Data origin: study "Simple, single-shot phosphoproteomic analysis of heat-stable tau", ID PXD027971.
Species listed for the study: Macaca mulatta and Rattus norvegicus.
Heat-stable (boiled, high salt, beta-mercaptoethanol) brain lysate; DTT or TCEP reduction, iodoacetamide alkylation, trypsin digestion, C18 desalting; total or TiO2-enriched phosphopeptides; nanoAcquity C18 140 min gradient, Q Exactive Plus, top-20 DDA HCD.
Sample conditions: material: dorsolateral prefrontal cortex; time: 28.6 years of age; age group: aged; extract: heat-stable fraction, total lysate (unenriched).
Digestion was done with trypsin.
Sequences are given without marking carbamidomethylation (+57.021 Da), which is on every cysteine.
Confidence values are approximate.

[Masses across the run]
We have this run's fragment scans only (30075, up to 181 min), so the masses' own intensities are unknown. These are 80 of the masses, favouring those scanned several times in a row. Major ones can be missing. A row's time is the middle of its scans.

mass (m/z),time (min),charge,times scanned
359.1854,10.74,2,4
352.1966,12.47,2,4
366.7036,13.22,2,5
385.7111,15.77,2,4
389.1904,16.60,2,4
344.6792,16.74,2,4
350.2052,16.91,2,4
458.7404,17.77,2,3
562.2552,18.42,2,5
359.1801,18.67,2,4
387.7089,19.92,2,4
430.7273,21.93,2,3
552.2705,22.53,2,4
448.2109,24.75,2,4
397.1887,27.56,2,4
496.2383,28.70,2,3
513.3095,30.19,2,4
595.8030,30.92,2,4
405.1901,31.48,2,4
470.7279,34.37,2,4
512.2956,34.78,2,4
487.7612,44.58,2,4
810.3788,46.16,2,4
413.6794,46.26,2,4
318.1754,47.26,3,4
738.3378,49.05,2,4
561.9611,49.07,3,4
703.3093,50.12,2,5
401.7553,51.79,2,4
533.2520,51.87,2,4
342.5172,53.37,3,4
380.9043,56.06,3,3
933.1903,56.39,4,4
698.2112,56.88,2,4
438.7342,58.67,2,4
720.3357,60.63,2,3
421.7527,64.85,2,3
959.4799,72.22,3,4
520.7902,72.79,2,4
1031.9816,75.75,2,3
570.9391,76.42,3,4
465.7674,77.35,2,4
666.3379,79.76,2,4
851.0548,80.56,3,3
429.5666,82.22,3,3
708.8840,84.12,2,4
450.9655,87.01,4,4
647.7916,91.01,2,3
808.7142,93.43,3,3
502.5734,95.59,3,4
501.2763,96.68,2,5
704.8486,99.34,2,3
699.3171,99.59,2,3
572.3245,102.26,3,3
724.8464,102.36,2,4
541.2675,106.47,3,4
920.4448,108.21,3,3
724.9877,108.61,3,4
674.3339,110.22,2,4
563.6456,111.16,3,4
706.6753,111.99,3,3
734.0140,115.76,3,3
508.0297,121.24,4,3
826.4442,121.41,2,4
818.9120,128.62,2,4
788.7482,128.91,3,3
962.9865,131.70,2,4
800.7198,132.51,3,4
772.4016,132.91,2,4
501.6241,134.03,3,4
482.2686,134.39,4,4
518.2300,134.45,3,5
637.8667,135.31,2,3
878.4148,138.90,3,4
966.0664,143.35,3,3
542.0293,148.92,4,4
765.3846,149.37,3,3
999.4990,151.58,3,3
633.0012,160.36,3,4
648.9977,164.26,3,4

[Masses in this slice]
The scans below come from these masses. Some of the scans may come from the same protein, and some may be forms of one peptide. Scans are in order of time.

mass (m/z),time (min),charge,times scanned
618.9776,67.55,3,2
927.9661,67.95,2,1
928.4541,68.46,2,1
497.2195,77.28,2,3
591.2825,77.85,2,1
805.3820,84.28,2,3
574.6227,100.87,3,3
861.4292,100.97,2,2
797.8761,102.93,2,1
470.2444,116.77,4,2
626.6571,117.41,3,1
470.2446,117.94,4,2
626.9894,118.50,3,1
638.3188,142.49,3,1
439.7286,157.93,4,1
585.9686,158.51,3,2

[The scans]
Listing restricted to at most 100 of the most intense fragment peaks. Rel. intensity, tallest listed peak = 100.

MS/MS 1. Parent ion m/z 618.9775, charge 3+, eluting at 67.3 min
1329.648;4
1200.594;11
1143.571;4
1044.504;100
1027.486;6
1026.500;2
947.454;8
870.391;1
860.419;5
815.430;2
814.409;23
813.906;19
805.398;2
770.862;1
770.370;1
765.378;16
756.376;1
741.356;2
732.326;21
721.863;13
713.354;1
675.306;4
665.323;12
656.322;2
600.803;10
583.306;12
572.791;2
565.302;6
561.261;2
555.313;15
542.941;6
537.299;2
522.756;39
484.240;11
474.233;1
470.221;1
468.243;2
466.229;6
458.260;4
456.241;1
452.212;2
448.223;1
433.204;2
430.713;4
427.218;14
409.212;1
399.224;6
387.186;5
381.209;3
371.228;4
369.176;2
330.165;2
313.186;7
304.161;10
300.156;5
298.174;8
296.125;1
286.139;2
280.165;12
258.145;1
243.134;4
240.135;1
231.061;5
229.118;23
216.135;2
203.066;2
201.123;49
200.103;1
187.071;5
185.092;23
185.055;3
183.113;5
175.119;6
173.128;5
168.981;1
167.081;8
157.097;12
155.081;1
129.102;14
Candidate: VEPSLEGVPSKGNQEER (prob. 99%)
Identified fragments:
  129.102 internal GV-CO
  157.097 internal GV
  167.081 internal PS-H2O
  175.119 y1
  185.092 internal PS
  187.071 internal EG
  201.123 a2
  216.135 internal SK
  229.118 b2
  243.134 internal LE
  286.139 internal EGV
  298.174 a3
  300.156 internal LEG
  304.161 y2
  313.186 internal PSK
  330.165 internal SLE
  387.186 internal SLEG
  399.224 internal LEGV
  427.218 internal EPSL
  430.713 y7++
  433.204 y3
  474.233 y8++
  484.240 internal PSLEG
  522.756 y9++
  542.941 y15+++
  561.261 y4
  583.306 internal PSLEGV
  600.803 y11++
  656.322 y12-H2O++
  665.323 y12++
  675.306 y5
  713.354 y13-NH3++
  721.863 y13++
  732.326 y6
  756.376 y14-H2O++
  765.378 y14++
  805.398 y15-NH3++
  813.906 y15++
  814.409 y15++ iso1
  860.419 y7
  947.454 y8
  1026.500 y9-H2O
  1027.486 y9-NH3
  1044.504 y9
  1143.571 y10
  1200.594 y11
  1329.648 y12

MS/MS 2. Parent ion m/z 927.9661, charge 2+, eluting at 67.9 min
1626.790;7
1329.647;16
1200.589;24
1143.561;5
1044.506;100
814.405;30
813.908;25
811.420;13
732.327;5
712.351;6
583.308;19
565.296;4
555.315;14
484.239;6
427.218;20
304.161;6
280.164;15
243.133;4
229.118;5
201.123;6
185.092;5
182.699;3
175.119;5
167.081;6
The same neutral mass as scan 1, in a different charge state. Shared peaks include scan 1's b2, y1, y2, y6, y9, y11, y12 and y15++.
Candidate: VEPSLEGVPSKGNQEER (prob. 99%)
Identified fragments:
  167.081 internal PS-H2O
  175.119 y1
  185.092 internal PS
  201.123 a2
  229.118 b2
  243.133 internal LE
  304.161 y2
  427.218 internal EPSL
  484.239 internal PSLEG
  583.308 internal PSLEGV
  712.351 b7
  732.327 y6
  811.420 b8
  813.908 y15++
  814.405 y15++ iso1
  1044.506 y9
  1200.589 y11
  1329.647 y12

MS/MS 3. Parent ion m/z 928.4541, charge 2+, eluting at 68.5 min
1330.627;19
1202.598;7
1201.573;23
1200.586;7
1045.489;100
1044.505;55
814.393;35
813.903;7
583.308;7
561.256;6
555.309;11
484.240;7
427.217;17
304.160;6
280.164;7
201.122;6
Against scan 2, the neutral mass is about 0.98 Da heavier. The peaks in common include that scan's y2. Shifted by that mass, divided by the ion's charge: that scan's y9 to 1045.489, y11 to 1201.573, y12 to 1330.627, y15++ to 814.393.
Candidate: VEPSLEGVPSKGN(+0.98)QEER (prob. 80%)
Identified fragments:
  201.122 a2
  304.160 y2
  427.217 internal EPSL
  484.240 internal PSLEG
  561.256 y4
  583.308 internal PSLEGV
  814.393 y15++
  1045.489 y9
  1201.573 y11
  1330.627 y12

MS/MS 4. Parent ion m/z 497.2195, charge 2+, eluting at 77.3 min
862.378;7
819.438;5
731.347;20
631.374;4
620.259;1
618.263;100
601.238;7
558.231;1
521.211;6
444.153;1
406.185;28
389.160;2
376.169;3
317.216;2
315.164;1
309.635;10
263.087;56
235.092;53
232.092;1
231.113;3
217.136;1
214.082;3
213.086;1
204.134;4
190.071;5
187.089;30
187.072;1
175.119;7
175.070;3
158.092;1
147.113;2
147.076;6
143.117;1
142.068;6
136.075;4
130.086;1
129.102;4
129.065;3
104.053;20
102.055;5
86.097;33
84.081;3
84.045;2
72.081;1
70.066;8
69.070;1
Candidate: no peptide assigned

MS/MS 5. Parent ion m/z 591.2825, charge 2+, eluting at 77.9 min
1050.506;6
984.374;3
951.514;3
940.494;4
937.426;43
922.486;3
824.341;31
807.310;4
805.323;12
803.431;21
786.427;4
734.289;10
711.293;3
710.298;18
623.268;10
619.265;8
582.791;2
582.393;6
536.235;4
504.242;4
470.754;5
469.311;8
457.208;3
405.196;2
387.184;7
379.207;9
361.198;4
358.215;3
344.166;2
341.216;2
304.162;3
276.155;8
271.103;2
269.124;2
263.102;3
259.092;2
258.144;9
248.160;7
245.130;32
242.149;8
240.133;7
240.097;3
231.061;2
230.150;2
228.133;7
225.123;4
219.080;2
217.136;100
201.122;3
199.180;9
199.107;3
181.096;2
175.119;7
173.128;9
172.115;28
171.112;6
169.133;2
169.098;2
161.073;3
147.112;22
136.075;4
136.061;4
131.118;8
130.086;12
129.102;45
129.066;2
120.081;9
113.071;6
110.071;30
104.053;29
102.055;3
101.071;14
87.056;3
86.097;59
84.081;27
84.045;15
Candidate: MLLNSSMEEK (prob. 99%)
Identified fragments:
  84.045 immonium E-H2O
  84.081 immonium K-NH3
  86.097 immonium L/I
  87.056 immonium N
  102.055 immonium E
  104.053 immonium M
  129.102 y1-H2O
  130.086 y1-NH3
  147.112 y1
  217.136 a2
  219.080 internal SM
  228.133 internal LN
  245.130 b2
  258.144 y2-H2O
  259.092 internal EE
  276.155 y2
  341.216 internal LLN
  358.215 b3
  387.184 y3-H2O
  405.196 y3
  536.235 y4
  623.268 y5
  710.298 y6
  807.310 y7-NH3
  824.341 y7
  937.426 y8
  1050.506 y9

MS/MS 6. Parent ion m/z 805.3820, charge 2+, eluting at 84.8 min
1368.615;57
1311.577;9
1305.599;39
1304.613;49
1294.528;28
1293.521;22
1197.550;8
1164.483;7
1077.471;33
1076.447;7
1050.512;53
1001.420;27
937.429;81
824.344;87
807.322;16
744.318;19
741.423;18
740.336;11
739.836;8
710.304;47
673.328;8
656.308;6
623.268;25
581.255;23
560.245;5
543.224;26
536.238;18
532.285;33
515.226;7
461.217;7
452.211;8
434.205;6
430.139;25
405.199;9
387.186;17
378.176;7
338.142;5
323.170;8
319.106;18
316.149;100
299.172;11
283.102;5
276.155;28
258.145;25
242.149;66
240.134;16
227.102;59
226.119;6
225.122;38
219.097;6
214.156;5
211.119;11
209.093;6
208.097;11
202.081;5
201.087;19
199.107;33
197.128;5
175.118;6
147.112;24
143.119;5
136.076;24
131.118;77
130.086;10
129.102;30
Compared with scan 5, the neutral mass is about 428.20 Da heavier. Recurring here: that scan's y2, y3, y4, y5, y6, y7, y8 and y9. Moved by the same mass: scan 5's b2 to 673.328 (b6 here).
Candidate: LQGNM(+15.99)LLNSSMEEK (prob. 99%)
Identified fragments:
  129.102 y1-H2O
  130.086 y1-NH3
  147.112 y1
  202.081 internal NS
  214.156 a2
  225.122 b2-NH3
  242.149 b2
  258.145 y2-H2O
  276.155 y2
  299.172 b3
  319.106 internal GNM(+15.99)
  387.186 y3-H2O
  405.199 y3
  536.238 y4
  543.224 b5-NH3
  560.245 b5
  623.268 y5
  656.308 y11++
  673.328 b6
  710.304 y6
  739.836 y13-H2O++
  740.336 y13-NH3++
  807.322 y7-NH3
  824.344 y7
  937.429 y8
  1050.512 y9
  1197.550 y10
  1304.613 y12-CH4SO
  1311.577 y11
  1368.615 y12

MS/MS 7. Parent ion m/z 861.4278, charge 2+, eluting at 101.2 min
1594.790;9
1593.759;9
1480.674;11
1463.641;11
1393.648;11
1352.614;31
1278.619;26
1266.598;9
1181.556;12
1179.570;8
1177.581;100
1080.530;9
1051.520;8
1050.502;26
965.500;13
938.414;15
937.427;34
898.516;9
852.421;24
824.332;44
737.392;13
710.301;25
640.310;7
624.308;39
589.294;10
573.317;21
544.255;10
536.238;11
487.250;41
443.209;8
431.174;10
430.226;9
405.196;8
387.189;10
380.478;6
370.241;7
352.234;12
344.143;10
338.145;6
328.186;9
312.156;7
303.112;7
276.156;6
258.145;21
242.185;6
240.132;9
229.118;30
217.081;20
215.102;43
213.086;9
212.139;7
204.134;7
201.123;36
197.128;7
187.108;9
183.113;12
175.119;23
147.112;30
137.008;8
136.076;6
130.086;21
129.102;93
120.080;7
Compared with scan 5, this peptide measures about 540.29 Da heavier. Shared peaks include scan 5's y1, y2, y3, y4, y6, y8 and y9. Moved by the same mass: that scan's b3 to 898.516 (b8 here).
Candidate: KLQGNMLLNSSMEEK (prob. 99%)
Identified fragments:
  129.102 y1-H2O
  130.086 y1-NH3
  147.112 y1
  242.185 b2
  258.145 y2-H2O
  276.156 y2
  303.112 internal GNM
  352.234 b3-H2O
  370.241 b3
  387.189 y3-H2O
  405.196 y3
  536.238 y4
  710.301 y6
  852.421 prec-H2O++
  898.516 b8
  937.427 y8
  1050.502 y9
  1181.556 y10
  1352.614 y12
  1463.641 y13-NH3
  1480.674 y13
  1593.759 y14

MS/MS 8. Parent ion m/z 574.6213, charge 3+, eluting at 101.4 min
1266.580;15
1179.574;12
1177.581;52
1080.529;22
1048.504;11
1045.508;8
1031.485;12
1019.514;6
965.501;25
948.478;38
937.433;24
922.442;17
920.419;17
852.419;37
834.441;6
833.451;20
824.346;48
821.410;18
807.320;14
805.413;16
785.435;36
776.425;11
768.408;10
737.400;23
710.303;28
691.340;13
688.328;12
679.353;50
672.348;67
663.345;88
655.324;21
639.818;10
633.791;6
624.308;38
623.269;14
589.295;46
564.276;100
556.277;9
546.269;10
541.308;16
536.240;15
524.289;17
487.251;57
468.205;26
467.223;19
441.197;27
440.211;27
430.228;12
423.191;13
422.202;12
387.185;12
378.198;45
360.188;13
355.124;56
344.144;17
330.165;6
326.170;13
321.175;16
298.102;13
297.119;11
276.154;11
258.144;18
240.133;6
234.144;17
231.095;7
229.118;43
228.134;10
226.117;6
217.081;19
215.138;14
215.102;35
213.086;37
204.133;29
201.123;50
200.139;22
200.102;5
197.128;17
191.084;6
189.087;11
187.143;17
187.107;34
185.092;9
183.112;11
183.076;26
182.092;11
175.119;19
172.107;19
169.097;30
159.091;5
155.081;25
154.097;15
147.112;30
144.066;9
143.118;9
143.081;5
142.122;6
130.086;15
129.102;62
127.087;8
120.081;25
The same neutral mass as scan 7, in a different charge state and at about the same time. Shared peaks include scan 7's y1, y2, y4, y6 and y8.
Candidate: KLQGNMLLNSSMEEK (prob. 99%)
Identified fragments:
  129.102 y1-H2O
  130.086 y1-NH3
  147.112 y1
  258.144 y2-H2O
  276.154 y2
  387.185 y3-H2O
  524.289 b5-NH3
  536.240 y4
  541.308 b5
  623.269 y5
  655.324 b6-NH3
  672.348 b6
  710.303 y6
  768.408 b7-NH3
  785.435 b7
  807.320 y7-NH3
  824.346 y7
  937.433 y8

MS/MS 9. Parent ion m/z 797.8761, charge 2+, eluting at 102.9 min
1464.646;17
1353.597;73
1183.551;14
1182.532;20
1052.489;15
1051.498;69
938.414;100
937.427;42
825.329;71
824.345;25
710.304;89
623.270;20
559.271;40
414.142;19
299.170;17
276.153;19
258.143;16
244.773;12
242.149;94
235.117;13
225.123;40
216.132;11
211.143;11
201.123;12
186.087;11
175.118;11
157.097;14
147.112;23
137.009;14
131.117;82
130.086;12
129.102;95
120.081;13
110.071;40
Compared with scan 6, the neutral mass is about 15.01 Da lighter. Recurring here: scan 6's b2, b3, y1, y2, y5 and y6. Shifted by that mass: scan 6's y10 to 1182.532, y12 to 1353.597.
Candidate: LQGNMLLN(+0.98)SSMEEK (prob. 98%)
Identified fragments:
  129.102 y1-H2O
  130.086 y1-NH3
  147.112 y1
  186.087 internal QG
  225.123 b2-NH3
  242.149 b2
  258.143 y2-H2O
  276.153 y2
  299.170 b3
  623.270 y5
  710.304 y6
  825.329 y7
  938.414 y8
  1051.498 y9
  1182.532 y10
  1353.597 y12
  1464.646 y13-NH3

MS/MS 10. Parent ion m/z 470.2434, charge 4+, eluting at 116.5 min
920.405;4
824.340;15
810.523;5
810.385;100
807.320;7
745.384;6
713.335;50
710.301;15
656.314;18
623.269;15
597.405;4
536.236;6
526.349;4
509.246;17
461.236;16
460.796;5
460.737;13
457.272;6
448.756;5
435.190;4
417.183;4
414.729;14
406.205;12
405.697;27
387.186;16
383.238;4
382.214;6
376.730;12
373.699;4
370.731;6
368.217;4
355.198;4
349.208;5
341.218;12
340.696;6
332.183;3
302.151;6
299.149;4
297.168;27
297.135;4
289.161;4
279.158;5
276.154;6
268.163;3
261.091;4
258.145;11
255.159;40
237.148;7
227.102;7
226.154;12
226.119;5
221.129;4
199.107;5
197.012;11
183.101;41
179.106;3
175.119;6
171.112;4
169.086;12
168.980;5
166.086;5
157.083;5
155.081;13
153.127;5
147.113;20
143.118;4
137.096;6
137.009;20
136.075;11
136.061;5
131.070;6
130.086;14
Compared with scan 8, the neutral mass is about 156.10 Da heavier. Recurring here: scan 8's y1, y2, y4, y5, y6 and y7.
Candidate: RKLQGNMLLNSSMEEK (prob. 99%)
Identified fragments:
  130.086 y1-NH3
  147.113 y1
  258.145 y2-H2O
  276.154 y2
  340.696 b6-NH3++
  341.218 internal LLN
  349.208 b6++
  387.186 y3-H2O
  414.729 b7++
  526.349 b4
  536.236 y4
  623.269 y5
  710.301 y6
  807.320 y7-NH3
  824.340 y7
  920.405 y8-NH3

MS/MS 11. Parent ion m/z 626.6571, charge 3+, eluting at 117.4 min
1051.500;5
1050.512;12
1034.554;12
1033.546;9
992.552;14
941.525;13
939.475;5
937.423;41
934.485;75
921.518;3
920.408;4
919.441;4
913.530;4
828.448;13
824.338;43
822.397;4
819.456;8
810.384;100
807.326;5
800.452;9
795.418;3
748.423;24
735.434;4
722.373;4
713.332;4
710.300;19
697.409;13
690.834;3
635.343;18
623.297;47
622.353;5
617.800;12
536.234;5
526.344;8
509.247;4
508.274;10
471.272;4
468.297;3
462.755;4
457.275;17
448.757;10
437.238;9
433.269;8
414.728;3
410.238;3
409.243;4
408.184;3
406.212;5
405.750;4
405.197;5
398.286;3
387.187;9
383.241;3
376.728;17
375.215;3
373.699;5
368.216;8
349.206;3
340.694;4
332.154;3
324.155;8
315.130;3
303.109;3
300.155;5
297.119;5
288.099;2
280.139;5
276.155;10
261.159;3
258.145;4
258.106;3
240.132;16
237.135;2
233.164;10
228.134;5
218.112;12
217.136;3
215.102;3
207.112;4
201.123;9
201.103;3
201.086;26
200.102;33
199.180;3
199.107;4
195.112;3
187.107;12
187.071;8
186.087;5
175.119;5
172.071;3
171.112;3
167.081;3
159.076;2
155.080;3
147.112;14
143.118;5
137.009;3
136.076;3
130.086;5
The same neutral mass as scan 10, at another charge. Recurring here: that scan's b4, b6++, b7++, y1, y2, y4, y6 and y7.
Candidate: RKLQGNMLLNSSMEEK (prob. 99%)
Identified fragments:
  130.086 y1-NH3
  147.112 y1
  258.145 y2-H2O
  276.155 y2
  303.109 internal GNM
  340.694 b6-NH3++
  349.206 b6++
  387.187 y3-H2O
  398.286 b3
  405.197 y3
  406.212 b7-NH3++
  414.728 b7++
  462.755 b8-NH3++
  471.272 b8++
  526.344 b4
  536.234 y4
  697.409 b6
  710.300 y6
  800.452 a7
  824.338 y7
  828.448 b7
  920.408 y8-NH3
  937.423 y8
  939.475 prec++
  941.525 b8
  1050.512 y9

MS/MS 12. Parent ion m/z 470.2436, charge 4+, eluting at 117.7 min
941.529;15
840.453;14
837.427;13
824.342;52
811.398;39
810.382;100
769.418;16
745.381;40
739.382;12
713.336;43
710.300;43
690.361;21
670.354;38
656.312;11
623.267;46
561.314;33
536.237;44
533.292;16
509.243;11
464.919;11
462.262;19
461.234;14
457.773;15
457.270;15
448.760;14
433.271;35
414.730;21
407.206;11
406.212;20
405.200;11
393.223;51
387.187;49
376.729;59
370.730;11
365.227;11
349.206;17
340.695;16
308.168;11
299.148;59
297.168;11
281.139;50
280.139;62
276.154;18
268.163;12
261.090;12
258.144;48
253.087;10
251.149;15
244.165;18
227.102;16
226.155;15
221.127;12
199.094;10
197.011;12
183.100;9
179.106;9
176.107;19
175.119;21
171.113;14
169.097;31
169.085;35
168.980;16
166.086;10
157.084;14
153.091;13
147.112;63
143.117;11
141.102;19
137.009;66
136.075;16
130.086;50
The same precursor as scan 10. Shared peaks include that scan's b6++, b7++, y1, y2, y4, y5, y6 and y7.
Candidate: RKLQGNMLLNSSMEEK (prob. 99%)
Identified fragments:
  130.086 y1-NH3
  147.112 y1
  258.144 y2-H2O
  276.154 y2
  340.695 b6-NH3++
  349.206 b6++
  387.187 y3-H2O
  405.200 y3
  406.212 b7-NH3++
  414.730 b7++
  462.262 b8-H2O++
  536.237 y4
  623.267 y5
  710.300 y6
  824.342 y7
  941.529 b8

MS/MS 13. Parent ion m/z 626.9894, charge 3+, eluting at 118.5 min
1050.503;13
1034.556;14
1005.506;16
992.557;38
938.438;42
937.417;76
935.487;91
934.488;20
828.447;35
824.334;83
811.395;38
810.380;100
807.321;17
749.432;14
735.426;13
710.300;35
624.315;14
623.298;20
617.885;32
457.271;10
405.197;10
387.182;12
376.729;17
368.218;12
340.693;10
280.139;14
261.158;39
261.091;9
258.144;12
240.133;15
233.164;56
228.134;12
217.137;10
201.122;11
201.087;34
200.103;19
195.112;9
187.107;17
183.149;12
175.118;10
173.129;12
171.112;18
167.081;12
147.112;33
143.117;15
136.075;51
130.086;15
Candidate: RKLQGNMLLNSSMEEK as its M+1 isotope (prob. 90%)
Identified fragments:
  130.086 y1-NH3
  147.112 y1
  258.144 y2-H2O
  340.693 b6-NH3++
  387.182 y3-H2O
  405.197 y3
  710.300 y6
  807.321 y7-NH3
  824.334 y7
  828.447 b7
  937.417 y8
  1050.503 y9

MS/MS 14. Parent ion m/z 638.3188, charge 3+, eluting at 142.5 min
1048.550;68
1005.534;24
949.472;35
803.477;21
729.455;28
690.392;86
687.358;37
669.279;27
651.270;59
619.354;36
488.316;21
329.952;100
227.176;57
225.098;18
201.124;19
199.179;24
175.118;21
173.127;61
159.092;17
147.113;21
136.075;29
Candidate: HSEEVSPAASDLAMVLTR (prob. 90%)
Identified fragments:
  175.118 y1
  225.098 b2
  488.316 y4
  619.354 y5
  651.270 b6-H2O
  669.279 b6
  690.392 y6
  803.477 y7
  1005.534 y9

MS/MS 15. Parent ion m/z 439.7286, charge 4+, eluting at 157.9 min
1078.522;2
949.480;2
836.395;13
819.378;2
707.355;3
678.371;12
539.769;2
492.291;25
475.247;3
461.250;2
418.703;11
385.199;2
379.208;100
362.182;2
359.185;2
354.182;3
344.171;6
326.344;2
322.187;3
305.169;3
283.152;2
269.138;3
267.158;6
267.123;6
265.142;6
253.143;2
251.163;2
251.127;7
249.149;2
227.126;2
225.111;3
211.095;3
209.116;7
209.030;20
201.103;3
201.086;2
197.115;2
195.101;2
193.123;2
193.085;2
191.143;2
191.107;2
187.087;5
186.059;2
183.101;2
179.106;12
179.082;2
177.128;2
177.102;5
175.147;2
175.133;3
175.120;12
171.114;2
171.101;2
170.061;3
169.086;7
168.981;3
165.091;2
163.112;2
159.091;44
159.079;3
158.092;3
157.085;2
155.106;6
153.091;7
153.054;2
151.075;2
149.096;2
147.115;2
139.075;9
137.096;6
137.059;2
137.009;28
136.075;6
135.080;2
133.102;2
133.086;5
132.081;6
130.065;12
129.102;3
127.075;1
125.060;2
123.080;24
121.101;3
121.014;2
Candidate: NKGHQAAEIEWLGFR (prob. 99%)
Identified fragments:
  158.092 y1-NH3
  159.091 immonium W
  171.114 internal LG
  175.120 y1
  201.086 internal AE
  322.187 y2
  354.182 b7++
  362.182 y3-NH3
  379.208 y3
  418.703 b8++
  475.247 b9++
  492.291 y4
  539.769 b10++
  678.371 y5
  707.355 b7
  819.378 b8-NH3
  836.395 b8
  949.480 b9
  1078.522 b10

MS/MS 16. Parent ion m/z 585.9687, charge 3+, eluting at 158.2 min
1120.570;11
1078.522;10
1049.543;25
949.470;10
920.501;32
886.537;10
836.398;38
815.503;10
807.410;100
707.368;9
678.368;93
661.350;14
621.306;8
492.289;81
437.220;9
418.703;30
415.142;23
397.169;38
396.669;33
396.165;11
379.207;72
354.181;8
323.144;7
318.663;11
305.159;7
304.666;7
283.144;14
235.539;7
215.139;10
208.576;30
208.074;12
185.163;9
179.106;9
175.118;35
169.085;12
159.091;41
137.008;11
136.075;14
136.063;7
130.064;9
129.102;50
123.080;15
The same neutral mass as scan 15, at another charge and at about the same time. Shared peaks include that scan's b8, b8++, b9, b10, y1, y3, y4 and y5.
Candidate: NKGHQAAEIEWLGFR (prob. 99%)
Identified fragments:
  159.091 immonium W
  175.118 y1
  283.144 b5++
  305.159 y2-NH3
  318.663 b6++
  323.144 internal GHQ
  354.181 b7++
  379.207 y3
  418.703 b8++
  437.220 b4
  492.289 y4
  661.350 y5-NH3
  678.368 y5
  807.410 y6
  836.398 b8
  920.501 y7
  949.470 b9
  1049.543 y8
  1078.522 b10
  1120.570 y9

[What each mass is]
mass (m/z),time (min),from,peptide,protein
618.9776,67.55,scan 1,VEPSLEGVPSKGNQEER,ERMN
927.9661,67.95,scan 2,VEPSLEGVPSKGNQEER,ERMN
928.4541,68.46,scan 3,VEPSLEGVPSKGN(+0.98)QEER (uncertain),"ERMN, if the peptide is right"
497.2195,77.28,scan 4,unknown,-
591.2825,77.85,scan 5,MLLNSSMEEK,ERMN
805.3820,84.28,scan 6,LQGNM(+15.99)LLNSSMEEK,ERMN
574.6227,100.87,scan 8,KLQGNMLLNSSMEEK,ERMN
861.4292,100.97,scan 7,KLQGNMLLNSSMEEK,ERMN
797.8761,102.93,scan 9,LQGNMLLN(+0.98)SSMEEK,ERMN
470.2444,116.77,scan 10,RKLQGNMLLNSSMEEK,ERMN
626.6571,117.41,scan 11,RKLQGNMLLNSSMEEK,ERMN
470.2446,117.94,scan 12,RKLQGNMLLNSSMEEK,ERMN
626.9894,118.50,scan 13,RKLQGNMLLNSSMEEK as its M+1 isotope,ERMN
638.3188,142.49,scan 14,HSEEVSPAASDLAMVLTR,MTSS2
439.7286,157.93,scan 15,NKGHQAAEIEWLGFR,ERMN
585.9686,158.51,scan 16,NKGHQAAEIEWLGFR,ERMN

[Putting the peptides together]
- Scans 1, 2, 5, 6, 7, 8, 9, 10, 11, 12, 13, 15 and 16: 6 peptides of Ermin (ERMN, A0A1D5Q5I2). These scans cover residues 81-113 and 184-198 of its 320 residues. Scan 3 may belong here too.